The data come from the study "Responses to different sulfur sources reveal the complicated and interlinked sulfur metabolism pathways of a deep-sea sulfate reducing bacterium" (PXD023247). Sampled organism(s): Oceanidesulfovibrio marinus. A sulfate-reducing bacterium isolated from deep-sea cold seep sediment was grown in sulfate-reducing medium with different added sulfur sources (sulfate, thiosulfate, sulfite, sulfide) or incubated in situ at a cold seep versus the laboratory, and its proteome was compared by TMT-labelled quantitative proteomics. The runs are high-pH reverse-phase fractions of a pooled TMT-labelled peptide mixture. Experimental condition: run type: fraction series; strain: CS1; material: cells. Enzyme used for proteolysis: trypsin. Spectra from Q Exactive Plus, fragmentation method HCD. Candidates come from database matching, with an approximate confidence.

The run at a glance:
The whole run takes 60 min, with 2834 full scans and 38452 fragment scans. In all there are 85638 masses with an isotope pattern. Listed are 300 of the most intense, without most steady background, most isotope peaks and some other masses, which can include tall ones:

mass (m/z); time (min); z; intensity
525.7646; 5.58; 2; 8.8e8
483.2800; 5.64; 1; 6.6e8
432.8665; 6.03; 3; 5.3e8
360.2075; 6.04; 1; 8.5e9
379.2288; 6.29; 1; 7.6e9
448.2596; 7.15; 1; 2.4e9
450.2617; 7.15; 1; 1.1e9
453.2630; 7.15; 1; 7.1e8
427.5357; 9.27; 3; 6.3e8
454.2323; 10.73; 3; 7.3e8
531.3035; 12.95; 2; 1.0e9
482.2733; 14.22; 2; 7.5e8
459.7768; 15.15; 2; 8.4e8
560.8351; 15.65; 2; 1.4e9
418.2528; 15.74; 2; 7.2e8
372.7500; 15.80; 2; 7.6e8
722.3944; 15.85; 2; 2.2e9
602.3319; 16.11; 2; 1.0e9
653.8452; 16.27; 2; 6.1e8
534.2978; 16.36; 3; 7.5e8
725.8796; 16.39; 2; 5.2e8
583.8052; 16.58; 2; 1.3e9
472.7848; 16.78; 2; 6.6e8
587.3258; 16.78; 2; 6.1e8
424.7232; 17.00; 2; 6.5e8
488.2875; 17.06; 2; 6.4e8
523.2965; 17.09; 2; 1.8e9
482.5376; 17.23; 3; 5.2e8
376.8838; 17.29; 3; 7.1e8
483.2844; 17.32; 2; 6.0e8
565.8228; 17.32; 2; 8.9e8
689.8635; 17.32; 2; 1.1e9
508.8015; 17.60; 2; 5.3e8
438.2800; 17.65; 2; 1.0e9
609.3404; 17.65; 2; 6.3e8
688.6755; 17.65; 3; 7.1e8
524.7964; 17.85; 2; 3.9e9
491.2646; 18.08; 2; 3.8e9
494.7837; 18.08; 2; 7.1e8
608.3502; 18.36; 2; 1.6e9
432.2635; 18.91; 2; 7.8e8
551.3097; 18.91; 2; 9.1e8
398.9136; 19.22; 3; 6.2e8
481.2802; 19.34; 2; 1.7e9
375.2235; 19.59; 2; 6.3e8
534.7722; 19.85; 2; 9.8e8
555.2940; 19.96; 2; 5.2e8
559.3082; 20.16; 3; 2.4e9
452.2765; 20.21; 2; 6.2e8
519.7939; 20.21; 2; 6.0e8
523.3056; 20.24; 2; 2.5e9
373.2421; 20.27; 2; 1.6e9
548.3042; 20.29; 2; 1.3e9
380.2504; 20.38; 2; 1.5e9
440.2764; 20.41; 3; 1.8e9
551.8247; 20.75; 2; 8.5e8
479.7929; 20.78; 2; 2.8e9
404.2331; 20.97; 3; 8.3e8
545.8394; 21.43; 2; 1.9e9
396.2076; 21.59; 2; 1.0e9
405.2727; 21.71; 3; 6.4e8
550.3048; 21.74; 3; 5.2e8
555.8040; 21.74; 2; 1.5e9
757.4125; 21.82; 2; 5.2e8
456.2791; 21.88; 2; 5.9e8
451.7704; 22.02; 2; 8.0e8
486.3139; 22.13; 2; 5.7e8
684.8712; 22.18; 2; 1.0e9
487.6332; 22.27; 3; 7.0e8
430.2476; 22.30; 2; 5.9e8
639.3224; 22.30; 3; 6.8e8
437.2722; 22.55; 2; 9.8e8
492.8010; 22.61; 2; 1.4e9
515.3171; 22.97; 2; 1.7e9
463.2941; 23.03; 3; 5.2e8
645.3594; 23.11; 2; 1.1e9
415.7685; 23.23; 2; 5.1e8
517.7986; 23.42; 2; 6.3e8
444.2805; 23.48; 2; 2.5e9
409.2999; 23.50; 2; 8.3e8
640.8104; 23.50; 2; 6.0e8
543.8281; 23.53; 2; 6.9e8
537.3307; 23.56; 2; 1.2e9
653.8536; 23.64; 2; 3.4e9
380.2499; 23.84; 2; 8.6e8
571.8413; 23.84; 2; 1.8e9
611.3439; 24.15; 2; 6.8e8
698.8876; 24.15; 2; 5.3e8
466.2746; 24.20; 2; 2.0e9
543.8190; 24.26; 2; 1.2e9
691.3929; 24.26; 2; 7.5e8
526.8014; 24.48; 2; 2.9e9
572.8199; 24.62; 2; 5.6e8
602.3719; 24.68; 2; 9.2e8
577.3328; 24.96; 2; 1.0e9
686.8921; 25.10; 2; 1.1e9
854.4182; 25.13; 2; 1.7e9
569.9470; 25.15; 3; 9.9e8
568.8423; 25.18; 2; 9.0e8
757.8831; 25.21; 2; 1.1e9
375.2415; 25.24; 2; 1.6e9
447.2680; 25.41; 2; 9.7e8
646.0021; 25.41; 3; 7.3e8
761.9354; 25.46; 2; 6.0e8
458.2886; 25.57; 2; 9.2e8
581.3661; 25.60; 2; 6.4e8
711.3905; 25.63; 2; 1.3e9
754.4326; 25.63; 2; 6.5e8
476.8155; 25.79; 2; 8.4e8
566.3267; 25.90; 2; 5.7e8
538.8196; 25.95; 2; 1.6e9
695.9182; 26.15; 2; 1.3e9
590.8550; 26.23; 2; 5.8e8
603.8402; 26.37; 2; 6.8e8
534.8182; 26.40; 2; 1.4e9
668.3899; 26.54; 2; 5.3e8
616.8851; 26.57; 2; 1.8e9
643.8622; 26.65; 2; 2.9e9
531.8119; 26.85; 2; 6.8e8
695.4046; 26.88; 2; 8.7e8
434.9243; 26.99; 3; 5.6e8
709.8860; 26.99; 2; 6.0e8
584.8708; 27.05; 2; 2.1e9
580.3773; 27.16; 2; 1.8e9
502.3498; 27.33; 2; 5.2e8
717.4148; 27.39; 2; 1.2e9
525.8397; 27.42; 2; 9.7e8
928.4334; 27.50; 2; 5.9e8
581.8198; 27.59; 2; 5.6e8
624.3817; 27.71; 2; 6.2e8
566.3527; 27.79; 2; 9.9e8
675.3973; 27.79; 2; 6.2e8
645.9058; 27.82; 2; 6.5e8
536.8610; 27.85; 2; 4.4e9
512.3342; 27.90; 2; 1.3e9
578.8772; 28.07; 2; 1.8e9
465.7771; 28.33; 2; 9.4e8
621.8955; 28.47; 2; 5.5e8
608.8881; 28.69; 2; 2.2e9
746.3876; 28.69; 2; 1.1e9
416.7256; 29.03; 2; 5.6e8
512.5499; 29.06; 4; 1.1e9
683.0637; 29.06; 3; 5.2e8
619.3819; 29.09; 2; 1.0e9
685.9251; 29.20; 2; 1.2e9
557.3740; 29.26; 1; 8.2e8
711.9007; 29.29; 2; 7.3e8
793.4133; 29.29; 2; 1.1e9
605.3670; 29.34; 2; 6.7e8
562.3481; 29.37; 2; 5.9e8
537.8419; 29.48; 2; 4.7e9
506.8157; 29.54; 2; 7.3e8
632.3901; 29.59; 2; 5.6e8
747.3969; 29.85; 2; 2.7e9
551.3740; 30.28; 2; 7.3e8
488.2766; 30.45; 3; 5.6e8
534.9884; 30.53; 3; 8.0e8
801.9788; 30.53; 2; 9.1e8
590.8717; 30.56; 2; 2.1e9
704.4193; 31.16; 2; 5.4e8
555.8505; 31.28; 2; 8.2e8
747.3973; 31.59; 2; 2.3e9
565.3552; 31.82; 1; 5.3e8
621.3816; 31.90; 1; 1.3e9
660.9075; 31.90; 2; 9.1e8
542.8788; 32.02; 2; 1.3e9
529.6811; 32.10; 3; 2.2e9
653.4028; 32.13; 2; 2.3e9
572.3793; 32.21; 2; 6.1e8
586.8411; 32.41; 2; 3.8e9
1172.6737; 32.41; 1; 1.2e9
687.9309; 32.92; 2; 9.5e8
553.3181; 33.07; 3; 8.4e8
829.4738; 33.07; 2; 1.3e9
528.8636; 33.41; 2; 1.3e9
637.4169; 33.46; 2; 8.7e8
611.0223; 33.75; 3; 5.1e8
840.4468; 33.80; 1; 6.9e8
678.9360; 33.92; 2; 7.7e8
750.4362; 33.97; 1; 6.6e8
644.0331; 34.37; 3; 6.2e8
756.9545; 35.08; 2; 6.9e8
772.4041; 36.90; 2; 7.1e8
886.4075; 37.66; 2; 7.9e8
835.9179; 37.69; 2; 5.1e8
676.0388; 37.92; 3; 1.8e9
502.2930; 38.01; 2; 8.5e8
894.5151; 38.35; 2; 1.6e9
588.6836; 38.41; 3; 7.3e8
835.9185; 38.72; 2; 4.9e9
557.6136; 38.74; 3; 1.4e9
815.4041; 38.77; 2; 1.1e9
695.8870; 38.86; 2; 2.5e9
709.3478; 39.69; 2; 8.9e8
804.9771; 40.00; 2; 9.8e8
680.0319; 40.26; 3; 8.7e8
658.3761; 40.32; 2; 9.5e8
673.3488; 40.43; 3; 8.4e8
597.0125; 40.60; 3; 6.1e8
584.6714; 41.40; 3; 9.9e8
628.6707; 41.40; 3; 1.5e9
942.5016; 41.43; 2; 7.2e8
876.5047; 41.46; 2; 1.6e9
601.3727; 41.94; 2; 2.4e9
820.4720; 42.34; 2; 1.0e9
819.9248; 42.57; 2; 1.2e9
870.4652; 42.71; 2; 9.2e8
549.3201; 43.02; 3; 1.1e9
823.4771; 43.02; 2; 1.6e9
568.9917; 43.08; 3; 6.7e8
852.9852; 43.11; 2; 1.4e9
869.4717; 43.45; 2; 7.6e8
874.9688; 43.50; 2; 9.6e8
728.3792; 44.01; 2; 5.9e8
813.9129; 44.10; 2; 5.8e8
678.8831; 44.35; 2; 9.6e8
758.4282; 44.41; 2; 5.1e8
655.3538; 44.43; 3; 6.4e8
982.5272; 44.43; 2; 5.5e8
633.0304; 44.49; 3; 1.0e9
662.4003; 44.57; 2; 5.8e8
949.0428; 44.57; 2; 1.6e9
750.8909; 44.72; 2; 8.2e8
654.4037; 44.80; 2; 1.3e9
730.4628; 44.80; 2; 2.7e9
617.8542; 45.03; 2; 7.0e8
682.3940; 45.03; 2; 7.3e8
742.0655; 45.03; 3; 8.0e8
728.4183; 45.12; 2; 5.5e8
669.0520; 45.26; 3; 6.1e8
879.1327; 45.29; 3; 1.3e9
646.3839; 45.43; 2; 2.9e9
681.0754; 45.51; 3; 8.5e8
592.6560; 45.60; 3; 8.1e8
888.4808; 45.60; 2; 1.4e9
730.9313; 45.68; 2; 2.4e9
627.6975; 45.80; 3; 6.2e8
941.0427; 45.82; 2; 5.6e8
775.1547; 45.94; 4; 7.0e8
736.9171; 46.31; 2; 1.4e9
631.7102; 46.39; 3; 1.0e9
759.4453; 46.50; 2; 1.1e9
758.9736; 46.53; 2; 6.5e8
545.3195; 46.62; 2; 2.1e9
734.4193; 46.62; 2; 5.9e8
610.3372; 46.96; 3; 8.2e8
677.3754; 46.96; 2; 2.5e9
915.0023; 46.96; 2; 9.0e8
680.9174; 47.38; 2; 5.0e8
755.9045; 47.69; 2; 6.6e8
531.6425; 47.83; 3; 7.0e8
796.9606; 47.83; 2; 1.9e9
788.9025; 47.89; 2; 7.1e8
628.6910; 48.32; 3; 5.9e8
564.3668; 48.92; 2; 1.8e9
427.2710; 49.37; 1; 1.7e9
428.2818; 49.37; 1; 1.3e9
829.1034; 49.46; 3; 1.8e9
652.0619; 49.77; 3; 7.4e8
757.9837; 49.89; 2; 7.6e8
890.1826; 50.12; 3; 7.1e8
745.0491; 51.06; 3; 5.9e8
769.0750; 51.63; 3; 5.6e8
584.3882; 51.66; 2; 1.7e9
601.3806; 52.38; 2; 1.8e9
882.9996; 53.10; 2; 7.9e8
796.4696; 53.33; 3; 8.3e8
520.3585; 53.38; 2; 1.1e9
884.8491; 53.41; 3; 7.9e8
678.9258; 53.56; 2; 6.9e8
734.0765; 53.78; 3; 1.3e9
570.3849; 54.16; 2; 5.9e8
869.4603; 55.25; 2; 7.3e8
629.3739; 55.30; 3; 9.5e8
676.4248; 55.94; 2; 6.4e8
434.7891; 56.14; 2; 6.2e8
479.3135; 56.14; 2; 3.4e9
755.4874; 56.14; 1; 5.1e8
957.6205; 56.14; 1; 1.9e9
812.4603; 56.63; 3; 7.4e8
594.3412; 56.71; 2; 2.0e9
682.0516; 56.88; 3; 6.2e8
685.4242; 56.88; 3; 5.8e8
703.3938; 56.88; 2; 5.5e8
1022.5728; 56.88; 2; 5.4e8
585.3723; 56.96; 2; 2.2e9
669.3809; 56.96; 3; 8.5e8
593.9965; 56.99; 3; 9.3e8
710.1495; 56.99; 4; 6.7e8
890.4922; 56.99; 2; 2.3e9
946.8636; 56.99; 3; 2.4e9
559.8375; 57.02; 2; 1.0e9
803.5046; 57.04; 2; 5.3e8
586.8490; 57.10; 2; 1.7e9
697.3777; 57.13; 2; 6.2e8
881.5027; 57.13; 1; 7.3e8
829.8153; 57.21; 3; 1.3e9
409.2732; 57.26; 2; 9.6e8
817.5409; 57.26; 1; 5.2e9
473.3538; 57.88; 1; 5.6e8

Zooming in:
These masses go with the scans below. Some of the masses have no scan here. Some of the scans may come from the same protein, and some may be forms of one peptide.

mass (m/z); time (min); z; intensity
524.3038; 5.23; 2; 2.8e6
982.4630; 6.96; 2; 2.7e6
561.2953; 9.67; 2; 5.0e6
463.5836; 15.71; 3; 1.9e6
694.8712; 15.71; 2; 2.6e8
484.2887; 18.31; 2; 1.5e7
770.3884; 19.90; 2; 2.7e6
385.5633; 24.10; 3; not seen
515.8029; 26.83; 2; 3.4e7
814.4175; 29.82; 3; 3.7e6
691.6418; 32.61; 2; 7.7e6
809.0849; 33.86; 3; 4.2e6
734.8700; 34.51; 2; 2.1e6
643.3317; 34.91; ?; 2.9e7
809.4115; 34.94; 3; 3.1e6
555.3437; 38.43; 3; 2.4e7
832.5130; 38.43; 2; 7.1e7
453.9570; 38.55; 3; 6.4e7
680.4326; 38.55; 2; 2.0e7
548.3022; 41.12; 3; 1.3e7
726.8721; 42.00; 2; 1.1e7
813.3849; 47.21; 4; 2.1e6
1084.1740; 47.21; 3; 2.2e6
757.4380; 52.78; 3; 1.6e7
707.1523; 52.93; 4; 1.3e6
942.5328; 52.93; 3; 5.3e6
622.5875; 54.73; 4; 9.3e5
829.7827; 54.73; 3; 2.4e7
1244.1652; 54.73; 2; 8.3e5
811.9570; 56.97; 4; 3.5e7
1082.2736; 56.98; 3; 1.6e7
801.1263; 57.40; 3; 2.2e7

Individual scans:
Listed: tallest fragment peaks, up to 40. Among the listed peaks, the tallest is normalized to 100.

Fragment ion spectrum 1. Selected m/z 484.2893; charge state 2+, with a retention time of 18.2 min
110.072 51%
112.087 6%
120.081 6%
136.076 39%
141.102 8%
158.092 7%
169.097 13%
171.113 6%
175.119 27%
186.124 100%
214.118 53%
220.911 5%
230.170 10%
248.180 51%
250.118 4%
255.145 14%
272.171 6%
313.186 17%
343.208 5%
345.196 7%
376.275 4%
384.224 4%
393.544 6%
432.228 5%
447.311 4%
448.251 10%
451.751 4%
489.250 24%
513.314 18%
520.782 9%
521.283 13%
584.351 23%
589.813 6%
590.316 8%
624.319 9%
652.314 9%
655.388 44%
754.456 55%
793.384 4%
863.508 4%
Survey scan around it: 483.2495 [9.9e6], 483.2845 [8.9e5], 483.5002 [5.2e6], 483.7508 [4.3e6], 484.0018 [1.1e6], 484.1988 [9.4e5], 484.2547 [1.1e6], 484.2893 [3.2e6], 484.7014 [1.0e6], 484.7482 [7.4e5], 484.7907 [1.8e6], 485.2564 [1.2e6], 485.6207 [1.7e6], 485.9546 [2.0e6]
Marked peaks:
y1: 175.12
y2: 272.17
y3: 343.21
y5: 513.31
y6: 584.35
y7: 655.39
y8: 754.46
b2: 214.12
b3: 313.19
b4: 384.22
y1-NH3: 158.09
y2-NH3: 255.15
a2: 186.12
int(AP-CO): 141.10
int(AP): 169.10
int(VA): 171.11
imm(R-NH3): 112.09
Best match: NVVAAGLAPR, secure, 99%
Protein: S-adenosylmethionine synthase (metK, A0A6P1ZJX8)

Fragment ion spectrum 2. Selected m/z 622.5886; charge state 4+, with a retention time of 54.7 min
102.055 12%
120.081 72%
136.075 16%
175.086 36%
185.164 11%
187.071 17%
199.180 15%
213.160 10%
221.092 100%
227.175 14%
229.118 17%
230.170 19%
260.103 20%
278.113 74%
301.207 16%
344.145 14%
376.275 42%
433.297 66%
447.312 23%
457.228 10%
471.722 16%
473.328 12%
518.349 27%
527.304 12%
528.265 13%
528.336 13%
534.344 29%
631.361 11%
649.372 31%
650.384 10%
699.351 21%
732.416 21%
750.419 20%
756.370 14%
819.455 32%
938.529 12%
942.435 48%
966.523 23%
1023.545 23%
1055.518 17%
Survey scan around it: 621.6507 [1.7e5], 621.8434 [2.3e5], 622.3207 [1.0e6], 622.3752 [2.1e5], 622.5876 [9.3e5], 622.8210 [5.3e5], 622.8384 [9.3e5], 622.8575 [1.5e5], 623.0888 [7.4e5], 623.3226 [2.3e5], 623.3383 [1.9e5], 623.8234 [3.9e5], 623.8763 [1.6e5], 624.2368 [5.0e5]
Marked peaks:
y1: 376.28
y2: 433.30
y3: 534.34
y4: 649.37
y5: 750.42
b1: 301.21
b3: 527.30
b5: 699.35
b6: 756.37
b8: 942.44
b9: 1055.52
y4-H2O: 631.36
int(VED): 344.15
int(IVED): 457.23
imm(E): 102.06
cleaved tag: 230.17
Best match: (tmt)-APEGDGEGLLIVEDLTDTGK(tmt), secure, 99%
Protein: Xanthine phosphoribosyltransferase (DQK91_01570, A0A6P1ZLF6)

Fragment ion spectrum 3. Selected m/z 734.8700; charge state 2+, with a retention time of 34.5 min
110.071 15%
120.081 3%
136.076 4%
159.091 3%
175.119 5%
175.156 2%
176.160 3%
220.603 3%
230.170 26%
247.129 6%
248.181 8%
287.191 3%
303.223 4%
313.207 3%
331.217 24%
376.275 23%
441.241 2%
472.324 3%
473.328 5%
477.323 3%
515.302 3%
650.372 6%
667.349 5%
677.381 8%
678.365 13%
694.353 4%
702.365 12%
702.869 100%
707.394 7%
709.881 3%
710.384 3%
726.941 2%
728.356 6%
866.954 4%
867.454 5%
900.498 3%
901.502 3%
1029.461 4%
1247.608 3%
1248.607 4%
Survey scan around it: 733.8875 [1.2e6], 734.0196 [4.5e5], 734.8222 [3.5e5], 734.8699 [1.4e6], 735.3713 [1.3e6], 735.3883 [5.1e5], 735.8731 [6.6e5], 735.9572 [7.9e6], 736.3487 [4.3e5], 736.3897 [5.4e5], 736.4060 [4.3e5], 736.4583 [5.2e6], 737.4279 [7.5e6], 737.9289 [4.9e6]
Marked peaks:
y1: 376.28
y3: 677.38
b4-CH4SO: 728.36
b6-CH4SO: 1029.46
precursor-CH4SO²⁺: 702.87
imm(W): 159.09
cleaved tag: 230.17
Best match: (tmt)-M(ox)NWDWDK(tmt), probable, 90%
Protein: Protein HflK (hflK, A0A6P1ZMT4)

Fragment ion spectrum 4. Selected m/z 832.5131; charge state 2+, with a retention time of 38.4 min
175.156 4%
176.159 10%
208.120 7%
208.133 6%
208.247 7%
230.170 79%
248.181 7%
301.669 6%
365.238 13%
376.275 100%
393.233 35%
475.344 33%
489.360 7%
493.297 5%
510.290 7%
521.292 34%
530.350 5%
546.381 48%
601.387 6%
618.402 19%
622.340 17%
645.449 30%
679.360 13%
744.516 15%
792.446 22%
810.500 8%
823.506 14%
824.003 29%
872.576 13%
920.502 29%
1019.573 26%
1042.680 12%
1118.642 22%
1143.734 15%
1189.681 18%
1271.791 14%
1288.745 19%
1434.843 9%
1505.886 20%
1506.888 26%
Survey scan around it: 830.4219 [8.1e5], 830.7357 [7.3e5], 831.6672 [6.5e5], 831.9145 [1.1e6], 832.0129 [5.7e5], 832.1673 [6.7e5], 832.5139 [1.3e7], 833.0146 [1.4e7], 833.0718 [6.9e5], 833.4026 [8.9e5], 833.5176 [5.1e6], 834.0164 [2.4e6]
Marked peaks:
y1: 376.28
y2: 475.34
y3: 546.38
y4: 645.45
y5: 744.52
y6: 872.58
y8: 1042.68
y9: 1143.73
y10: 1271.79
b1: 393.23
b2: 521.29
b3: 622.34
b4: 679.36
b5: 792.45
b6: 920.50
b7: 1019.57
b8: 1118.64
b9: 1189.68
b10: 1288.75
a1: 365.24
a2: 493.30
precursor-H2O²⁺: 823.51
precursor-NH3²⁺: 824.00
cleaved tag: 230.17
Best match: (tmt)-YQTGLQVVAVK(tmt), secure, 99%
Protein: Protein HflK (hflK, A0A6P1ZMT4)

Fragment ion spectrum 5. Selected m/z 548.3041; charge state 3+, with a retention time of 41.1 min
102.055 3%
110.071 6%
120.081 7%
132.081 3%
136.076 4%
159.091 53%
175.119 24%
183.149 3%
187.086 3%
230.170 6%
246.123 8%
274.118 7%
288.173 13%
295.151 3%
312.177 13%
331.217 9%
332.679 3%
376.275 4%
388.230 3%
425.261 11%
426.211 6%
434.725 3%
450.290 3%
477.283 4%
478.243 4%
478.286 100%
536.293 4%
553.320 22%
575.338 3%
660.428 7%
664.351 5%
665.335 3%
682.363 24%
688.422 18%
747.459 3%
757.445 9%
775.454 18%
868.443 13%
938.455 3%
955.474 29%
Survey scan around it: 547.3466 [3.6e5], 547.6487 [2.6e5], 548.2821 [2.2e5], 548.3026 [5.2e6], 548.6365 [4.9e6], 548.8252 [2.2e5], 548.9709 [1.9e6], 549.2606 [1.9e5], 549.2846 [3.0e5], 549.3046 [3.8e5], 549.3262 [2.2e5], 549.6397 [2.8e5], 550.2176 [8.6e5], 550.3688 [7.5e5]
Marked peaks:
y1: 175.12
y2: 312.18
y3: 425.26
y4: 553.32
y5: 682.36
y6: 868.44
y6²⁺: 434.73
y7: 955.47
y7²⁺: 478.24
b1: 331.22
b2: 478.29
b3: 575.34
b4: 688.42
b5: 775.45
y2-NH3: 295.15
y4-NH3: 536.29
y5-H2O: 664.35
y5-NH3: 665.34
y5-H2O²⁺: 332.68
y6-NH3²⁺: 426.21
y7-NH3: 938.46
b5-H2O: 757.45
a2: 450.29
a4: 660.43
a5: 747.46
int(SW-CO): 246.12
int(SW): 274.12
imm(E): 102.06
imm(H): 110.07
imm(F): 120.08
imm(W): 159.09
cleaved tag: 230.17
Best match: (tmt)-TFPISWEQLHR, secure, 99%
Protein: Xanthine phosphoribosyltransferase (DQK91_01570, A0A6P1ZLF6)

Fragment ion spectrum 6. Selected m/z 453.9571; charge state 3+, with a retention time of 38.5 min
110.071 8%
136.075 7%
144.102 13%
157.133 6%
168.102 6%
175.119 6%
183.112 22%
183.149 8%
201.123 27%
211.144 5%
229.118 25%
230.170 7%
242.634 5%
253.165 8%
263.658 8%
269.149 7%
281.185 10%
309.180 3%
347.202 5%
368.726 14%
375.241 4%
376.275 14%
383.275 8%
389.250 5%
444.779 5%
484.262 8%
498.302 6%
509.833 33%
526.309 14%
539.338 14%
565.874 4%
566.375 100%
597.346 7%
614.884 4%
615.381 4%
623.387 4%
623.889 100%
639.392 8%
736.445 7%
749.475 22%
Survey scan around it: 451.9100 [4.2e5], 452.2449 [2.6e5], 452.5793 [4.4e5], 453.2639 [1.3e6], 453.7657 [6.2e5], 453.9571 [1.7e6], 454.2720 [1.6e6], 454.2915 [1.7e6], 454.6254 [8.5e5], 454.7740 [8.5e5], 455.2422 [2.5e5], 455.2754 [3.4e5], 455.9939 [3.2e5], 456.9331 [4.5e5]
Marked peaks:
y1: 376.28
y2: 539.34
y4: 749.48
y4²⁺: 375.24
y6²⁺: 509.83
y7²⁺: 566.38
y8²⁺: 623.89
b2: 229.12
y5-NH3²⁺: 444.78
y8-H2O²⁺: 614.88
y8-NH3²⁺: 615.38
a2: 201.12
int(PI-CO): 183.15
int(PI): 211.14
int(LLR): 383.28
int(DLLR): 498.30
imm(Y): 136.08
cleaved tag: 230.17
Best match: LDLLRPIYK(tmt), secure, 99%
Protein: S-adenosylmethionine synthase (metK, A0A6P1ZJX8)

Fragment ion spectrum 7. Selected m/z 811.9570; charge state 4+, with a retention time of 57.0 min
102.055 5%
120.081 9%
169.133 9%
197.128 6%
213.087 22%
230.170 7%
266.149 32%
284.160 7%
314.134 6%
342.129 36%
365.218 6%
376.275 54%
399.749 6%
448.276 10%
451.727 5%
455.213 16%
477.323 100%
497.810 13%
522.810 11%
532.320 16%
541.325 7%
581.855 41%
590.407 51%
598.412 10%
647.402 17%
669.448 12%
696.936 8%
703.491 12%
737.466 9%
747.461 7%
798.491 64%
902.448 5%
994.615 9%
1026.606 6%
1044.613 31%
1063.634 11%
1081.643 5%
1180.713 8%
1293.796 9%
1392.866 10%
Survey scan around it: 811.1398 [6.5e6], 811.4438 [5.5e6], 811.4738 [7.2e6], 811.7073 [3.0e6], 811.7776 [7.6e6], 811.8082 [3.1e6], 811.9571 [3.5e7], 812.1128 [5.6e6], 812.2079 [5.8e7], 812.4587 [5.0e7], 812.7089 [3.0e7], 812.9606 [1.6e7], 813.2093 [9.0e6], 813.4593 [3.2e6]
Marked peaks:
y1: 376.28
y2: 477.32
y3: 590.41
y4: 703.49
y7: 1044.61
y7²⁺: 522.81
b4: 598.41
b5: 669.45
b6: 798.49
b8: 994.62
b9: 1081.64
b10: 1180.71
b11: 1293.80
b12: 1392.87
y7-H2O: 1026.61
b9-H2O: 1063.63
int(PV-CO): 169.13
int(PV): 197.13
int(PD): 213.09
int(PVS-H2O): 266.15
int(PVS): 284.16
int(PDE): 342.13
int(ELPD): 455.21
imm(E): 102.06
cleaved tag: 230.17
Best match: (tmt)-VIGVAEPVSVLVTSM(ox)GSSELPDELLTK(tmt), secure, 99%
Protein: S-adenosylmethionine synthase (metK, A0A6P1ZJX8)

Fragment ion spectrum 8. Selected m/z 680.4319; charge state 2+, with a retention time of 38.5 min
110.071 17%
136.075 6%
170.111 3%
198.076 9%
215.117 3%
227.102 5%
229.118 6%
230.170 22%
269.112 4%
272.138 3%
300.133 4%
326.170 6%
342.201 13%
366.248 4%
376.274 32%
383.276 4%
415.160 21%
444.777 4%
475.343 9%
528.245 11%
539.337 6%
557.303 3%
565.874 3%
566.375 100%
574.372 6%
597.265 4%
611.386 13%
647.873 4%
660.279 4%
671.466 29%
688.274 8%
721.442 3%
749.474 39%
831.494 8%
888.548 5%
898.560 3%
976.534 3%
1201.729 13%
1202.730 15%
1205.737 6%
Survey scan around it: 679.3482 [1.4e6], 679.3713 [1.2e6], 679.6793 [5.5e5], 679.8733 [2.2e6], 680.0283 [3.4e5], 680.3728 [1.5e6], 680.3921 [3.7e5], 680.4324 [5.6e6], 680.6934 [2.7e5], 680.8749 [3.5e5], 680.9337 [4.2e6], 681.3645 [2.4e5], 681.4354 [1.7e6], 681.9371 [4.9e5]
The same neutral mass as scan 6, at another charge and at about the same time. The peaks in common include scan 6's b2, y1, y2, y4 and y7²⁺.
Marked peaks:
y1: 376.27
y2: 539.34
y4: 749.47
y7²⁺: 566.38
b2: 229.12
b3: 342.20
b5: 611.39
y5-NH3: 888.55
y5-NH3²⁺: 444.78
int(LLR): 383.28
imm(Y): 136.08
cleaved tag: 230.17
Best match: LDLLRPIYK(tmt), secure, 98%
Protein: S-adenosylmethionine synthase (metK, A0A6P1ZJX8)

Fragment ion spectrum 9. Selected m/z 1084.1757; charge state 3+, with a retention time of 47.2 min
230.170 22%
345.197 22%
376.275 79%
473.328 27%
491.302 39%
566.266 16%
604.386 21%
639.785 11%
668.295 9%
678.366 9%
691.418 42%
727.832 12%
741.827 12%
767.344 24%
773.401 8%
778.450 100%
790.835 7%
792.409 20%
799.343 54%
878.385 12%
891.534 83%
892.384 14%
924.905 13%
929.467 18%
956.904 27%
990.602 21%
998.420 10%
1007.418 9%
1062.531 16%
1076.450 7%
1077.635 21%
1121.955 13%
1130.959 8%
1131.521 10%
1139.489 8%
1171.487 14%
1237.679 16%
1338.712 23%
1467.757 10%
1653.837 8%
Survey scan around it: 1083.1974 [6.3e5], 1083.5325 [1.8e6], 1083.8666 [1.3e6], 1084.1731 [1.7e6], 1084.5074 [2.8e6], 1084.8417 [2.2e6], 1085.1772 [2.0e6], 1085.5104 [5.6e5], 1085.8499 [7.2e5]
Marked peaks:
y1: 376.28
y2: 491.30
y3: 604.39
y4: 691.42
y5: 778.45
y6: 891.53
y7: 990.60
y8: 1077.64
y10: 1338.71
y11: 1467.76
y12: 1653.84
b1: 345.20
b4: 678.37
b5: 792.41
b6: 929.47
b8: 1131.52
b8²⁺: 566.27
b9²⁺: 639.79
b10²⁺: 668.30
b11²⁺: 741.83
b12²⁺: 799.34
b13²⁺: 892.38
b14²⁺: 956.90
b15²⁺: 1007.42
b17²⁺: 1130.96
b12-NH3²⁺: 790.84
b15-H2O²⁺: 998.42
b17-H2O²⁺: 1121.96
b18-H2O²⁺: 1171.49
cleaved tag: 230.17
Best match: (tmt)-DIGYNHSDM(ox)GFDWETC(cam)SVISSIDK(tmt), secure, 99%
Protein: S-adenosylmethionine synthase (metK, A0A6P1ZJX8)

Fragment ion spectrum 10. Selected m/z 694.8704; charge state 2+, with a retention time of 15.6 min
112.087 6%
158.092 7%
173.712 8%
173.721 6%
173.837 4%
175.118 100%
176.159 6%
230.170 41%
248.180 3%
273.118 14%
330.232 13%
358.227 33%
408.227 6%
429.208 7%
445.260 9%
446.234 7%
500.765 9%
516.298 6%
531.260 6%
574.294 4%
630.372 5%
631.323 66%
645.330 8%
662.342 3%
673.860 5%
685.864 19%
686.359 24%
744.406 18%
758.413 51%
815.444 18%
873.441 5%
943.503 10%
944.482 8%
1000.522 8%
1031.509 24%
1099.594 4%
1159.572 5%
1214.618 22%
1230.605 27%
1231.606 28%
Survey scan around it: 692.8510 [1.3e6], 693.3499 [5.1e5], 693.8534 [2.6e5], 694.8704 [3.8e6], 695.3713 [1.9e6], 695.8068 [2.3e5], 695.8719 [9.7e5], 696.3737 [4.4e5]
Marked peaks:
y1: 175.12
y4: 446.23
y5: 574.29
y6: 645.33
y7: 758.41
y8: 873.44
y9: 944.48
y10: 1031.51
b1: 358.23
b2: 445.26
b3: 516.30
b4: 631.32
b5: 744.41
b6: 815.44
b7: 943.50
b8: 1000.52
b9: 1099.59
b10: 1214.62
y1-NH3: 158.09
y2-NH3: 273.12
y4-NH3: 429.21
a1: 330.23
precursor-H2O²⁺: 685.86
precursor-NH3²⁺: 686.36
imm(R-NH3): 112.09
cleaved tag: 230.17
Best match: (tmt)-QSADIAQGVDR, secure, 99%
Protein: S-adenosylmethionine synthase (metK, A0A6P1ZJX8)

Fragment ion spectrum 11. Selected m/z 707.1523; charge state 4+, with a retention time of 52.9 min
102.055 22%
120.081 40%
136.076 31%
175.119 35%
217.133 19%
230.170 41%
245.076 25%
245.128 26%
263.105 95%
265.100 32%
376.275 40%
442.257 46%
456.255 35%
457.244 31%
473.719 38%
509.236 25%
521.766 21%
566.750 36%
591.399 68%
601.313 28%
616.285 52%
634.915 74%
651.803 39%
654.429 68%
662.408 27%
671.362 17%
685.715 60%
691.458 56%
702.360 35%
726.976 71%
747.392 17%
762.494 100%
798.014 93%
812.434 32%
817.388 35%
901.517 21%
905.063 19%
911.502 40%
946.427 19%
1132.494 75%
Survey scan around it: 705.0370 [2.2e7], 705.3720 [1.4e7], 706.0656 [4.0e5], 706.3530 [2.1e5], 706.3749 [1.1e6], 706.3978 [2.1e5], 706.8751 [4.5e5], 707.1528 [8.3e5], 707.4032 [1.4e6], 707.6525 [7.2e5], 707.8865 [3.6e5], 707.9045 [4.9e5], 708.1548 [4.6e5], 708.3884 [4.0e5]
Marked peaks:
y1: 175.12
y6: 654.43
y9²⁺: 591.40
y10²⁺: 634.92
y11²⁺: 691.46
y12²⁺: 726.98
y13²⁺: 762.49
y14²⁺: 798.01
y16²⁺: 905.06
b3: 601.31
b4: 702.36
b5: 817.39
b6: 946.43
b8: 1132.49
int(DE): 245.08
imm(E): 102.06
cleaved tag: 230.17
Best match: (tmt)-ENQTDEADVAAALSGLK(tmt)PVLAVR, secure, 99%
Protein: DUF2336 domain-containing protein (E8L03_01560, A0ABX6NDM9)

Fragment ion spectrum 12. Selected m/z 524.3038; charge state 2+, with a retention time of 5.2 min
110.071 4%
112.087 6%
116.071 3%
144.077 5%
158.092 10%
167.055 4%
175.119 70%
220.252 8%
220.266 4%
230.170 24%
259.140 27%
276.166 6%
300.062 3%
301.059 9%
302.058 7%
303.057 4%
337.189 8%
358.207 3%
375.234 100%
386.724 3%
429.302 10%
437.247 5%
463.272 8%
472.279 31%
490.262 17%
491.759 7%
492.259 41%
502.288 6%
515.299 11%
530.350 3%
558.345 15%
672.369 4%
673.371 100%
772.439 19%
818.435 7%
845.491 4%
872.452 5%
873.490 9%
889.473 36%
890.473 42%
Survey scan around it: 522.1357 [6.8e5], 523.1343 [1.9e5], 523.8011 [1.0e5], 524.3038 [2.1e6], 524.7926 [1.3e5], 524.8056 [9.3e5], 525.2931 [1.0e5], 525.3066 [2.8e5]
Marked peaks:
y1: 175.12
y2: 276.17
y3: 375.23
y4: 490.26
b2: 429.30
b3: 558.35
b4: 673.37
b4²⁺: 337.19
b5: 772.44
b5²⁺: 386.72
b6: 873.49
b6²⁺: 437.25
y1-NH3: 158.09
y2-NH3: 259.14
y3-NH3: 358.21
a3: 530.35
a6: 845.49
precursor-H2O²⁺: 515.30
imm(R-NH3): 112.09
cleaved tag: 230.17
Best match: (tmt)-KAEDVTR, uncertain, 60% or K(tmt)AEDVTR, outside chance, 5%
Too few site-determining ions to place the modification firmly.
Protein: Protein HflK (hflK, A0A6P1ZMT4), if the peptide is right

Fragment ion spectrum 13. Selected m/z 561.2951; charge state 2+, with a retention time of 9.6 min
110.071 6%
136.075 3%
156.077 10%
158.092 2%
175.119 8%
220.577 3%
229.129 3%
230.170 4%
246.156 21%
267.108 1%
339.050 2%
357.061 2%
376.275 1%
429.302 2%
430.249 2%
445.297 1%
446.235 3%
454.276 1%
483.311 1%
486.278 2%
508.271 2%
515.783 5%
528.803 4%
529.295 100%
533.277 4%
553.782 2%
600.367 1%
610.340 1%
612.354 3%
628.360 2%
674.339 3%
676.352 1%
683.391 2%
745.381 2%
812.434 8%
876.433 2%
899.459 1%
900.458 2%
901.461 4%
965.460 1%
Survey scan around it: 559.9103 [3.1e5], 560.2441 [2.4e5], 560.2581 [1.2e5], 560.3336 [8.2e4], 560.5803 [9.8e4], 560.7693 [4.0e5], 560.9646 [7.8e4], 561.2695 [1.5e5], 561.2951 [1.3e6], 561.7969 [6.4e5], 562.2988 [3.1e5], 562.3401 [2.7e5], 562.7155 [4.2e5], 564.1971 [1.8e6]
Marked peaks:
y1: 175.12
y2: 246.16
y4: 446.24
y6: 674.34
y7: 745.38
b4: 676.35
b6: 876.43
y1-NH3: 158.09
y2-NH3: 229.13
b3-CH4SO: 483.31
b3-H2O: 529.30
b4-CH4SO: 612.35
b5-CH4SO: 683.39
b6-CH4SO: 812.43
cleaved tag: 230.17
Best match: (tmt)-M(ox)AVEAEAR, secure, 99%
Protein: DUF2336 domain-containing protein (E8L03_01560, A0ABX6NDM9)

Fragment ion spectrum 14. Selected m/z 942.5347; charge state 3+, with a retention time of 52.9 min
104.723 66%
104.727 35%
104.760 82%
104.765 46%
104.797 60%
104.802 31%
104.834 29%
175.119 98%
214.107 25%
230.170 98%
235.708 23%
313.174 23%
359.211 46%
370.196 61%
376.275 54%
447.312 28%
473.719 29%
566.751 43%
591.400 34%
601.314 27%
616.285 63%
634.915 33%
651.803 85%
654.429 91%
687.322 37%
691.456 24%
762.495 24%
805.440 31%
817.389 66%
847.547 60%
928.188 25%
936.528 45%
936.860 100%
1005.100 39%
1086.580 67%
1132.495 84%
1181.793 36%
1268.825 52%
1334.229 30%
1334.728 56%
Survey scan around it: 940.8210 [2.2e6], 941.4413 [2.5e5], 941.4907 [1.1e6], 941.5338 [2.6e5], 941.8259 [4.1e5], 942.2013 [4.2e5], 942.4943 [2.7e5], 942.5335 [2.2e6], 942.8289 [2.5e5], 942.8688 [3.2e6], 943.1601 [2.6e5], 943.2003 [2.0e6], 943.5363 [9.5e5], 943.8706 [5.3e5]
The same neutral mass as scan 11, in a different charge state and at about the same time. Shared peaks include that scan's b5, b8, y1, y6, y9²⁺, y10²⁺, y11²⁺ and y13²⁺.
Marked peaks:
y1: 175.12
y6: 654.43
y9: 1181.79
y9²⁺: 591.40
y10: 1268.83
y10²⁺: 634.92
y11²⁺: 691.46
y13²⁺: 762.50
y15²⁺: 847.55
y18²⁺: 1005.10
b1: 359.21
b3: 601.31
b5: 817.39
b8: 1132.50
b17²⁺: 1086.58
precursor-H2O³⁺: 936.53
precursor-NH3³⁺: 936.86
cleaved tag: 230.17
Best match: (tmt)-ENQTDEADVAAALSGLK(tmt)PVLAVR, probable, 90%
Protein: DUF2336 domain-containing protein (E8L03_01560, A0ABX6NDM9)

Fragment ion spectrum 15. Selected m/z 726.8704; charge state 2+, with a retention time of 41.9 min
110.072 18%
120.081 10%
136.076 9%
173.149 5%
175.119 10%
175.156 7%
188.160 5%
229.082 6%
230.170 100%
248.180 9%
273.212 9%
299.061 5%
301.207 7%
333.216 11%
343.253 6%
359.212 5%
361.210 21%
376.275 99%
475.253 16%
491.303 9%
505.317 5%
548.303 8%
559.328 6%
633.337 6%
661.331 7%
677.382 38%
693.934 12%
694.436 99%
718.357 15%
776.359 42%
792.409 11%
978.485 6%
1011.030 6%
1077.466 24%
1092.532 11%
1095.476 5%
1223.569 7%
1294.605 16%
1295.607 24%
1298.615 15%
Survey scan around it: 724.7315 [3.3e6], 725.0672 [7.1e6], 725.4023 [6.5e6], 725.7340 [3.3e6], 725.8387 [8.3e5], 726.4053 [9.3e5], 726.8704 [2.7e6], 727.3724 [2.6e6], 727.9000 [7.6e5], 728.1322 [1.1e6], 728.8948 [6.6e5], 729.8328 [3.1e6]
Marked peaks:
y1: 376.28
y2: 491.30
y3: 677.38
y4: 792.41
y5: 978.49
y6: 1092.53
b1: 361.21
b2: 475.25
b3: 661.33
b4: 776.36
b6: 1077.47
a1: 333.22
a3: 633.34
precursor-NH3²⁺: 718.36
cleaved tag: 230.17
Best match: (tmt)-MNWDWDK(tmt), secure, 99%
Protein: Protein HflK (hflK, A0A6P1ZMT4)

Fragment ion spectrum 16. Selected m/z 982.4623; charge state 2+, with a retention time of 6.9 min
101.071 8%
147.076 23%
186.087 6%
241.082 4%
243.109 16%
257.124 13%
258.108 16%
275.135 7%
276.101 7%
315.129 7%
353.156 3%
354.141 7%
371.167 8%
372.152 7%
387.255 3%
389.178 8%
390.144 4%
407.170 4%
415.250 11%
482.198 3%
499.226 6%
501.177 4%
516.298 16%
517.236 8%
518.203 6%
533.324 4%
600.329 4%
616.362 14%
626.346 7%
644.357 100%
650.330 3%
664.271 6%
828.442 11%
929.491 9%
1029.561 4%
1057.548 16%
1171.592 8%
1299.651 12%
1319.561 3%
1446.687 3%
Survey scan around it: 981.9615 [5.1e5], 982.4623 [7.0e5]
Marked peaks:
y1: 147.08
y2: 275.14
y4: 389.18
y5: 517.24
y6: 664.27
y12: 1319.56
b2: 415.25
b3: 516.30
b4: 644.36
b6: 828.44
b7: 929.49
b8: 1057.55
b9: 1171.59
b10: 1299.65
b11: 1446.69
y2-H2O: 257.12
y2-NH3: 258.11
y3-NH3: 315.13
y4-H2O: 371.17
y4-NH3: 372.15
b4-H2O: 626.35
a2: 387.26
a4: 616.36
int(QG): 186.09
int(QN): 243.11
int(QM(ox)): 276.10
int(NQM(ox)): 390.14
int(QNQM(ox)): 518.20
imm(Q): 101.07
Best match: (tmt)-GQTQPSTQNQM(ox)QGGQQ with an M+1 precursor, secure, 99%
Protein: Protein HflK (hflK, A0A6P1ZMT4)

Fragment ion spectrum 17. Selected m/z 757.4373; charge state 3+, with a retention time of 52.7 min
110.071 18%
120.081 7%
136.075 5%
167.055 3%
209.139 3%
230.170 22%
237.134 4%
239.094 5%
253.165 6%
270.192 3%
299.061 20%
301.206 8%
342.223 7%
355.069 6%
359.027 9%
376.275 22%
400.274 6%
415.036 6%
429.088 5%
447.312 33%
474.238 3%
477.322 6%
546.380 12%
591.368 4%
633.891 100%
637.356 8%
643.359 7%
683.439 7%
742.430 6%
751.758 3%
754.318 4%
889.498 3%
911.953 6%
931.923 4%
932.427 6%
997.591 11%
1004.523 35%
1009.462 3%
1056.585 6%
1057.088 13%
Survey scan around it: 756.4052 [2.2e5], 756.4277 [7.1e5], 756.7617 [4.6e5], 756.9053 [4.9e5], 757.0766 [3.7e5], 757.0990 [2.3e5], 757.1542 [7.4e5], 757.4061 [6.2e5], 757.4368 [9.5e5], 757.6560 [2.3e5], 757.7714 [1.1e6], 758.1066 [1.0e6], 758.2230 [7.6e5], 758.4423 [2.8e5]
Marked peaks:
y1: 376.28
y2: 477.32
y6: 997.59
y8²⁺: 633.89
b1: 301.21
b2: 400.27
b4: 643.36
b5: 742.43
b6: 889.50
b7: 1004.52
b9²⁺: 637.36
precursor-NH3³⁺: 751.76
int(LR): 270.19
imm(F): 120.08
imm(Y): 136.08
cleaved tag: 230.17
Best match: (tmt)-AVNEVFDLRPFYITK(tmt), secure, 99%
Protein: S-adenosylmethionine synthase (metK, A0A6P1ZJX8)

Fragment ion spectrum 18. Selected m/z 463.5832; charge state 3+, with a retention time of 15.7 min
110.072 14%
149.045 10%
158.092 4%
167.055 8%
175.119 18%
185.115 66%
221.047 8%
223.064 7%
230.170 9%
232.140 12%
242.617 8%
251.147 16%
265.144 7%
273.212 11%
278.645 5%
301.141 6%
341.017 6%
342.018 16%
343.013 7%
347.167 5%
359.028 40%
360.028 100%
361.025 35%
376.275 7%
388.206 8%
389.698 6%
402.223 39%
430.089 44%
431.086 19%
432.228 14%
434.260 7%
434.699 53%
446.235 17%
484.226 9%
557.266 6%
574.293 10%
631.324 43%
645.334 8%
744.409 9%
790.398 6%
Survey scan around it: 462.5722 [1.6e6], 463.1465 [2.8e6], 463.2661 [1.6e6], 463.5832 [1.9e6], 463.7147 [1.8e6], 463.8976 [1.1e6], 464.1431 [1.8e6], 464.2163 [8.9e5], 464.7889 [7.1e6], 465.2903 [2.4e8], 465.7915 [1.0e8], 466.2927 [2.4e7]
The same neutral mass as scan 10, in a different charge state and at about the same time. Recurring here: scan 10's b4, b5, y1, y4, y5 and y6.
Marked peaks:
y1: 175.12
y4: 446.24
y5: 574.29
y6: 645.33
b4: 631.32
b5: 744.41
y1-NH3: 158.09
y5-NH3: 557.27
y5-H2O²⁺: 278.65
cleaved tag: 230.17
Best match: (tmt)-QSADIAQGVDR, secure, 99%
Protein: S-adenosylmethionine synthase (metK, A0A6P1ZJX8)

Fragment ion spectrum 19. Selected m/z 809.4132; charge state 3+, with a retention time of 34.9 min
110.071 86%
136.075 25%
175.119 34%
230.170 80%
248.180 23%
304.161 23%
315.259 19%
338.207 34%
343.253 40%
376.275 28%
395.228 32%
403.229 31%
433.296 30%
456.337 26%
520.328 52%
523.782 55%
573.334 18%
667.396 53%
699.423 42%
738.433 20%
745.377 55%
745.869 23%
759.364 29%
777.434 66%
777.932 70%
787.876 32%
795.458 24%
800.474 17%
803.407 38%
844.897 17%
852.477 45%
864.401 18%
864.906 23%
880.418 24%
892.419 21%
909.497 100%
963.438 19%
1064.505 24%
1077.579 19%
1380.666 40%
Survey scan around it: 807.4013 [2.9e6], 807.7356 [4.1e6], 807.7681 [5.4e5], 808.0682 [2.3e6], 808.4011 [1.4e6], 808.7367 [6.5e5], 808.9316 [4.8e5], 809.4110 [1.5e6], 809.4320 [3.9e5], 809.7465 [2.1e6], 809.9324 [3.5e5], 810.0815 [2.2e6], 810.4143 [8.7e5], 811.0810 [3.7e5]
Marked peaks:
y1: 376.28
y2: 433.30
y3: 520.33
y4: 667.40
y5: 738.43
y6: 795.46
y7: 852.48
y8: 909.50
y9²⁺: 523.78
y16²⁺: 864.40
b1: 343.25
b2: 456.34
b4: 699.42
b5: 800.47
b8: 1077.58
b11: 1380.67
b12²⁺: 759.36
b13²⁺: 787.88
b15²⁺: 844.90
b16²⁺: 880.42
a1: 315.26
precursor-H2O³⁺: 803.41
imm(H): 110.07
imm(Y): 136.08
cleaved tag: 230.17
y16²⁺+i: 864.91
Best match: (tmt)-IIQDTYGGMGN(deam)HGGGAFSGK(tmt), secure, 98%
Protein: S-adenosylmethionine synthase (metK, A0A6P1ZJX8)

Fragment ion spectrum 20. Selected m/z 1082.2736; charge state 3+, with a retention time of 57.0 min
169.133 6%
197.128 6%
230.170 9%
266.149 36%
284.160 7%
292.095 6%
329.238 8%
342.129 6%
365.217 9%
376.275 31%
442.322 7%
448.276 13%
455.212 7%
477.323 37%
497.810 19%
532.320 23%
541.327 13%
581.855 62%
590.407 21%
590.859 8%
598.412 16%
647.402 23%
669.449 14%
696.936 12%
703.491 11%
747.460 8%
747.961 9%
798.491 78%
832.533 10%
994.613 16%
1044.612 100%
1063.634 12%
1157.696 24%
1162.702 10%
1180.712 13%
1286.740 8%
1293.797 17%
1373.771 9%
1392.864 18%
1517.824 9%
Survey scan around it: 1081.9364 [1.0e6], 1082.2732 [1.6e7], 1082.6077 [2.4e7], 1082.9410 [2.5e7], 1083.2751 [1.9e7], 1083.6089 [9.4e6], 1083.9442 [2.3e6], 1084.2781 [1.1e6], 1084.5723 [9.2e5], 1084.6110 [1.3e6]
Same neutral mass as scan 7, at another charge and at about the same time. Recurring here: scan 7's b10, b11, b12, y1, y2, y3, y4 and y7.
Marked peaks:
y1: 376.28
y2: 477.32
y3: 590.41
y4: 703.49
y5: 832.53
y7: 1044.61
y8: 1157.70
y9: 1286.74
y10: 1373.77
y12: 1517.82
b1: 329.24
b2: 442.32
b4: 598.41
b5: 669.45
b6: 798.49
b8: 994.61
b10: 1180.71
b11: 1293.80
b12: 1392.86
b9-H2O: 1063.63
b10-H2O: 1162.70
int(PV-CO): 169.13
int(PV): 197.13
int(PVS-H2O): 266.15
int(PVS): 284.16
int(SM(ox)G): 292.10
int(PDE): 342.13
int(ELPD): 455.21
cleaved tag: 230.17
Best match: (tmt)-VIGVAEPVSVLVTSM(ox)GSSELPDELLTK(tmt), secure, 99%
Protein: S-adenosylmethionine synthase (metK, A0A6P1ZJX8)

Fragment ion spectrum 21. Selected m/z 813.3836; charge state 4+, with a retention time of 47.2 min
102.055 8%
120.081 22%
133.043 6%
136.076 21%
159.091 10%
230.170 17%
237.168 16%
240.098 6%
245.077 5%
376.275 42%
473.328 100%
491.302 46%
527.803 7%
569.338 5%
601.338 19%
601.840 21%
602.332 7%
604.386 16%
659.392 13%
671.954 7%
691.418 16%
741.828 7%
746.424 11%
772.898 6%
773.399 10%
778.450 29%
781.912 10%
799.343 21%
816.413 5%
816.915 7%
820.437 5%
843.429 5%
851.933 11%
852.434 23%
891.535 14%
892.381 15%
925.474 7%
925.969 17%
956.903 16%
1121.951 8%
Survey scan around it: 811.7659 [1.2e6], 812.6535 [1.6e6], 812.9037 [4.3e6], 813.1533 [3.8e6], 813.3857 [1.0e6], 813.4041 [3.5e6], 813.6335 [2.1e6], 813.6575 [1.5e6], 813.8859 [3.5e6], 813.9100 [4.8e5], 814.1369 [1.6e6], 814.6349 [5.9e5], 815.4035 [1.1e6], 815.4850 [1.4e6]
Same neutral mass as scan 9, at another charge and at about the same time. Recurring here: that scan's b13²⁺, b14²⁺, y1, y2, y3, y4, y5 and y6.
Marked peaks:
y1: 376.28
y2: 491.30
y3: 604.39
y4: 691.42
y5: 778.45
y6: 891.54
b11²⁺: 741.83
b12²⁺: 799.34
b13²⁺: 892.38
b14²⁺: 956.90
b17-H2O²⁺: 1121.95
imm(E): 102.06
imm(F): 120.08
imm(C(cam)): 133.04
imm(Y): 136.08
imm(W): 159.09
cleaved tag: 230.17
Best match: (tmt)-DIGYNHSDM(ox)GFDWETC(cam)SVISSIDK(tmt), probable, 90%
Protein: S-adenosylmethionine synthase (metK, A0A6P1ZJX8)

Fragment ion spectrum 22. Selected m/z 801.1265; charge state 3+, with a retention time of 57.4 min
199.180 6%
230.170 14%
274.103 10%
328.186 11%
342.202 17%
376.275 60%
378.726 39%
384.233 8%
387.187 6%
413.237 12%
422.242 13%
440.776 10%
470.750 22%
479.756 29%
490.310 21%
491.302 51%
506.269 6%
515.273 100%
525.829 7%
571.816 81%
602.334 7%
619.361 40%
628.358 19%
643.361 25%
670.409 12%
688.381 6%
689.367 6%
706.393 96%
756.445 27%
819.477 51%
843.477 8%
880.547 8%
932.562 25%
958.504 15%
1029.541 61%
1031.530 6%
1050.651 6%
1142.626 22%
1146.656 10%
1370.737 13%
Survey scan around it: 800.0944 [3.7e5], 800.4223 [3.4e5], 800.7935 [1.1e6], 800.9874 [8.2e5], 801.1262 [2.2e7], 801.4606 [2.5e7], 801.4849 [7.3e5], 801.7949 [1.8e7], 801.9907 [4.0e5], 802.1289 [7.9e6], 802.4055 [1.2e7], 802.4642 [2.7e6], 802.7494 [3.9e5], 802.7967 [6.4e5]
Marked peaks:
y1: 376.28
y2: 491.30
y3: 619.36
y4: 706.39
y5: 819.48
y6: 932.56
y8: 1146.66
b4: 643.36
b5: 756.45
b6: 843.48
b7: 958.50
b8: 1029.54
b9: 1142.63
b11: 1370.74
y3-NH3: 602.33
y4-H2O: 688.38
y4-NH3: 689.37
int(SDA): 274.10
int(LDV): 328.19
int(ILD): 342.20
int(ISDA): 387.19
int(DAIL): 413.24
cleaved tag: 230.17
Best match: (tmt)-VADQISDAILDVILSQDK(tmt), secure, 99%
Protein: S-adenosylmethionine synthase (metK, A0A6P1ZJX8)

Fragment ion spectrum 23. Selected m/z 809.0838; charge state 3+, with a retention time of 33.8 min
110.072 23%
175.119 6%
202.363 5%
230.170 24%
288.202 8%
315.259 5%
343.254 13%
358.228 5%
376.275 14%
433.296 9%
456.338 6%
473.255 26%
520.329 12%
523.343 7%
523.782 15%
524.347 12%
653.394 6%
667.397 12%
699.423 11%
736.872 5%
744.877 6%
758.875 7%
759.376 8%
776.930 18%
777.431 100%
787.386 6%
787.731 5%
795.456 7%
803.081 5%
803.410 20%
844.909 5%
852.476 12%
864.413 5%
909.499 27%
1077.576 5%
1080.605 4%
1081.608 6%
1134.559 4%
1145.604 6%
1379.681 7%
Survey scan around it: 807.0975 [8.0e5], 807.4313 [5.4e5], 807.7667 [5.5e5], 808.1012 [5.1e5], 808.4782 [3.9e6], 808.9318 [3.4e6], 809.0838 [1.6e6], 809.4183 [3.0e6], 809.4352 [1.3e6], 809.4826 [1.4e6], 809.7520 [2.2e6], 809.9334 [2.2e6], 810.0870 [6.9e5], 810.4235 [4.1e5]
Against scan 19, the neutral mass is about 0.99 Da lighter. Recurring here: that scan's y1, y2, y3, y4, y6, y7, y8 and y9²⁺. Shifted by that mass, divided by the ion's charge: that scan's b11 to 1379.68, b12²⁺ to 758.88, b13²⁺ to 787.39.
Marked peaks:
y1: 376.28
y2: 433.30
y3: 520.33
y4: 667.40
y6: 795.46
y7: 852.48
y8: 909.50
y9²⁺: 523.78
b1: 343.25
b2: 456.34
b4: 699.42
b8: 1077.58
b11: 1379.68
b12²⁺: 758.88
b13²⁺: 787.39
a1: 315.26
precursor-H2O³⁺: 803.08
precursor-NH3³⁺: 803.41
imm(H): 110.07
cleaved tag: 230.17
b12²⁺+i: 759.38
Best match: (tmt)-IIQDTYGGMGNHGGGAFSGK(tmt), secure, 99%
Protein: S-adenosylmethionine synthase (metK, A0A6P1ZJX8)

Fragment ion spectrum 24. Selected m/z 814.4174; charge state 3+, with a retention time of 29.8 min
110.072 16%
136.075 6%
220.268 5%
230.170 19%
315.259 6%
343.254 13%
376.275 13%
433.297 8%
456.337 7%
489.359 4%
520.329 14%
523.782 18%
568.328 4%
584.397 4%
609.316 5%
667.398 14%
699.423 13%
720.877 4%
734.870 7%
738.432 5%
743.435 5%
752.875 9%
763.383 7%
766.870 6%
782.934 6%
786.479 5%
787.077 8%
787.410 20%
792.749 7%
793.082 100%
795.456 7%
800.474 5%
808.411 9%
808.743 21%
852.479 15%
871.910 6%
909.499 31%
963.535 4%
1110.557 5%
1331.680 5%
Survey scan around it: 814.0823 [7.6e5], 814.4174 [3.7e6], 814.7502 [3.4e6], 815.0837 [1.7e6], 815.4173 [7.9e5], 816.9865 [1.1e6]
Compared with scan 23, the neutral mass is about 16.00 Da heavier. The peaks in common include scan 23's y1, y2, y3, y4, y6, y7, y8 and y9²⁺. Shifted by that mass, divided by the ion's charge: that scan's b12²⁺ to 766.87.
Marked peaks:
y1: 376.28
y2: 433.30
y3: 520.33
y4: 667.40
y5: 738.43
y6: 795.46
y7: 852.48
y8: 909.50
y9²⁺: 523.78
y11²⁺: 609.32
y16²⁺: 871.91
b1: 343.25
b2: 456.34
b3: 584.40
b4: 699.42
b5: 800.47
b6: 963.54
b12²⁺: 766.87
b11-CH4SO: 1331.68
a1: 315.26
precursor-CH4SO³⁺: 793.08
precursor-H2O³⁺: 808.41
precursor-NH3³⁺: 808.74
imm(H): 110.07
imm(Y): 136.08
cleaved tag: 230.17
Best match: (tmt)-IIQDTYGGM(ox)GNHGGGAFSGK(tmt), secure, 99%
Protein: S-adenosylmethionine synthase (metK, A0A6P1ZJX8)

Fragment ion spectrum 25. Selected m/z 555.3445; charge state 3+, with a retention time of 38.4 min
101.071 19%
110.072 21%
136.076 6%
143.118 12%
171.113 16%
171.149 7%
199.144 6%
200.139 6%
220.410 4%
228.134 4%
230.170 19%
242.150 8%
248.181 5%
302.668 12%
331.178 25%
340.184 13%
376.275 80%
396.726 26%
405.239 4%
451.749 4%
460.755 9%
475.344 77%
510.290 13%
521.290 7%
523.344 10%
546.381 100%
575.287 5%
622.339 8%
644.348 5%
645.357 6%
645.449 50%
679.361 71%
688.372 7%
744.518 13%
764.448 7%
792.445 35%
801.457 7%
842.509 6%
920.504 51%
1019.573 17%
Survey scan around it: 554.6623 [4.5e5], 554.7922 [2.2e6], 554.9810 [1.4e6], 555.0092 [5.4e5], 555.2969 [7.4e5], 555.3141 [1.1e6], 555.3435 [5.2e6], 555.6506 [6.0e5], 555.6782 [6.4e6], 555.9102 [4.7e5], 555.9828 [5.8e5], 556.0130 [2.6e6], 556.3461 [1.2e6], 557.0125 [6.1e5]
The same neutral mass as scan 4, at another charge and at about the same time. The peaks in common include that scan's b5, b6, b7, y1, y2, y3, y4 and y5.
Marked peaks:
y1: 376.28
y2: 475.34
y3: 546.38
y4: 645.45
y5: 744.52
b2: 521.29
b3: 622.34
b4: 679.36
b5: 792.45
b6: 920.50
b7: 1019.57
a5: 764.45
int(GL-CO): 143.12
int(GL): 171.11
int(VV-CO): 171.15
int(VV): 199.14
int(QV-CO): 200.14
int(QV): 228.13
int(LQ): 242.15
imm(Q): 101.07
imm(Y): 136.08
cleaved tag: 230.17
Best match: (tmt)-YQTGLQVVAVK(tmt), secure, 99%
Protein: Protein HflK (hflK, A0A6P1ZMT4)

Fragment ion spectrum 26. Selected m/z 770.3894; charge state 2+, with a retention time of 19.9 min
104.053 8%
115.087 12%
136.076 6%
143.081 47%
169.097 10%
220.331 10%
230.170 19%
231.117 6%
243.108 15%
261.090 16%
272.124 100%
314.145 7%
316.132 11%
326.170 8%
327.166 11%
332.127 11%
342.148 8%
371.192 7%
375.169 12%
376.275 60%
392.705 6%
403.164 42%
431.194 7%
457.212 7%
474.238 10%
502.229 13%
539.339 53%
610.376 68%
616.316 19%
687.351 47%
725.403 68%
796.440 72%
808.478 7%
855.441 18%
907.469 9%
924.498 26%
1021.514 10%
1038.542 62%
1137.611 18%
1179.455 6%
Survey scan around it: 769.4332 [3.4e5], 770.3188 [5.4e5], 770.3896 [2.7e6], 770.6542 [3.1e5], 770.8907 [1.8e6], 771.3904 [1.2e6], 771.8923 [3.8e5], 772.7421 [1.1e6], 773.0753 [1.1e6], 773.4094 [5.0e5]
Marked peaks:
y1: 376.28
y2: 539.34
y3: 610.38
y4: 725.40
y5: 796.44
y6: 924.50
y7: 1038.54
y8: 1137.61
b2: 143.08
b3: 272.12
b4: 403.16
b5: 502.23
y6-NH3: 907.47
y7-NH3: 1021.51
a2: 115.09
a4: 375.17
a5: 474.24
int(MV): 231.12
int(NQ): 243.11
int(EM): 261.09
int(NQA): 314.15
int(AEM): 332.13
int(AEMV): 431.19
imm(M): 104.05
imm(Y): 136.08
cleaved tag: 230.17
Best match: AAEMVNQADAYK(tmt), secure, 99%
Protein: Protein HflK (hflK, A0A6P1ZMT4)

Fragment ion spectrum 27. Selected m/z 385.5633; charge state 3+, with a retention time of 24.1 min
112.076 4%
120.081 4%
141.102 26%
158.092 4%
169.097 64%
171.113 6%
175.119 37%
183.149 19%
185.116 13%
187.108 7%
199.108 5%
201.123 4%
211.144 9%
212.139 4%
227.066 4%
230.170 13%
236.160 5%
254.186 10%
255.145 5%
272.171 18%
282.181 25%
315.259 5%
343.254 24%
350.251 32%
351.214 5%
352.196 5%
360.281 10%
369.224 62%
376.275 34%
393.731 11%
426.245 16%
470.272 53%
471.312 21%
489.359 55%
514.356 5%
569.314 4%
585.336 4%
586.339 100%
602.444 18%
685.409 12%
Marked peaks:
y1: 175.12
y2: 272.17
y3: 369.22
y3²⁺: 185.12
y4: 470.27
b1: 343.25
b2: 471.31
b3: 586.34
b4: 685.41
y1-NH3: 158.09
y2-NH3: 255.15
y3-H2O: 351.21
y3-NH3: 352.20
b3-NH3: 569.31
a1: 315.26
int(TP-CO): 171.11
int(TP): 199.11
int(VT): 201.12
cleaved tag: 230.17
Best match: (tmt)-LQDVTPPR, secure, 99%
Protein: Protein HflK (hflK, A0A6P1ZMT4)

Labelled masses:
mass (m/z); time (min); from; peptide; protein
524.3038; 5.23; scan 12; (tmt)-KAEDVTR (uncertain); hflK, if the peptide is right
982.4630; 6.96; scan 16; (tmt)-GQTQPSTQNQM(ox)QGGQQ with an M+1 precursor; hflK
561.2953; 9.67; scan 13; (tmt)-M(ox)AVEAEAR; DUF2336 domain-containing protein (A0ABX6NDM9)
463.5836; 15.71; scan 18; (tmt)-QSADIAQGVDR; metK
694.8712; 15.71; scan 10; (tmt)-QSADIAQGVDR; metK
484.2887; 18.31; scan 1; NVVAAGLAPR; metK
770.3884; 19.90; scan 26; AAEMVNQADAYK(tmt); hflK
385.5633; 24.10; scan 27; (tmt)-LQDVTPPR; hflK
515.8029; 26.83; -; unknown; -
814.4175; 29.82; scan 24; (tmt)-IIQDTYGGM(ox)GNHGGGAFSGK(tmt); metK
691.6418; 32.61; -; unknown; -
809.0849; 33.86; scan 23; (tmt)-IIQDTYGGMGNHGGGAFSGK(tmt); metK
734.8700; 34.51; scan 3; (tmt)-M(ox)NWDWDK(tmt); hflK
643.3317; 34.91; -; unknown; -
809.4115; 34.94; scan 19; (tmt)-IIQDTYGGMGN(deam)HGGGAFSGK(tmt); metK
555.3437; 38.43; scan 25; (tmt)-YQTGLQVVAVK(tmt); hflK
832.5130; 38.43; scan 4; (tmt)-YQTGLQVVAVK(tmt); hflK
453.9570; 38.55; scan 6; LDLLRPIYK(tmt); metK
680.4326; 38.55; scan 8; LDLLRPIYK(tmt); metK
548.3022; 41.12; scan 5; (tmt)-TFPISWEQLHR; Xanthine phosphoribosyltransferase (A0A6P1ZLF6)
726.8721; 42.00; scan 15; (tmt)-MNWDWDK(tmt); hflK
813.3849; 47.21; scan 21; (tmt)-DIGYNHSDM(ox)GFDWETC(cam)SVISSIDK(tmt); metK
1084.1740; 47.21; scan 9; (tmt)-DIGYNHSDM(ox)GFDWETC(cam)SVISSIDK(tmt); metK
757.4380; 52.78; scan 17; (tmt)-AVNEVFDLRPFYITK(tmt); metK
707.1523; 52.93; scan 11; (tmt)-ENQTDEADVAAALSGLK(tmt)PVLAVR; DUF2336 domain-containing protein (A0ABX6NDM9)
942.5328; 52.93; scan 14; (tmt)-ENQTDEADVAAALSGLK(tmt)PVLAVR; DUF2336 domain-containing protein (A0ABX6NDM9)
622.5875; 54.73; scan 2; (tmt)-APEGDGEGLLIVEDLTDTGK(tmt); Xanthine phosphoribosyltransferase (A0A6P1ZLF6)
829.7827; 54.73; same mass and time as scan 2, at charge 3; (tmt)-APEGDGEGLLIVEDLTDTGK(tmt); Xanthine phosphoribosyltransferase (A0A6P1ZLF6)
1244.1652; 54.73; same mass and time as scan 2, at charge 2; (tmt)-APEGDGEGLLIVEDLTDTGK(tmt); Xanthine phosphoribosyltransferase (A0A6P1ZLF6)
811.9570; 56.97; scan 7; (tmt)-VIGVAEPVSVLVTSM(ox)GSSELPDELLTK(tmt); metK
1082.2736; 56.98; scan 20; (tmt)-VIGVAEPVSVLVTSM(ox)GSSELPDELLTK(tmt); metK
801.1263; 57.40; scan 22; (tmt)-VADQISDAILDVILSQDK(tmt); metK

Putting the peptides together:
- Scans 1, 6, 7, 8, 9, 10, 17, 18, 19, 20, 21, 22, 23 and 24: 8 peptides of S-adenosylmethionine synthase (metK, A0A6P1ZJX8). These scans cover residues 23-40, 79-113, 251-270, 289-298, 306-347 and 349-357 of its 389 residues.
- Scans 2 and 5: 2 peptides of Xanthine phosphoribosyltransferase (DQK91_01570, A0A6P1ZLF6). These scans cover residues 10-20 and 82-101 of its 162 residues.
- Scans 3, 4, 15, 16, 25, 26 and 27: 5 peptides of Protein HflK (hflK, A0A6P1ZMT4). These scans cover residues 1-7, 207-225, 263-274 and 349-364 of its 364 residues. Scan 12 may belong here too.
- Scans 11, 13 and 14: 2 peptides of DUF2336 domain-containing protein (E8L03_01560, A0ABX6NDM9). These scans cover residues 68-98 of its 297 residues.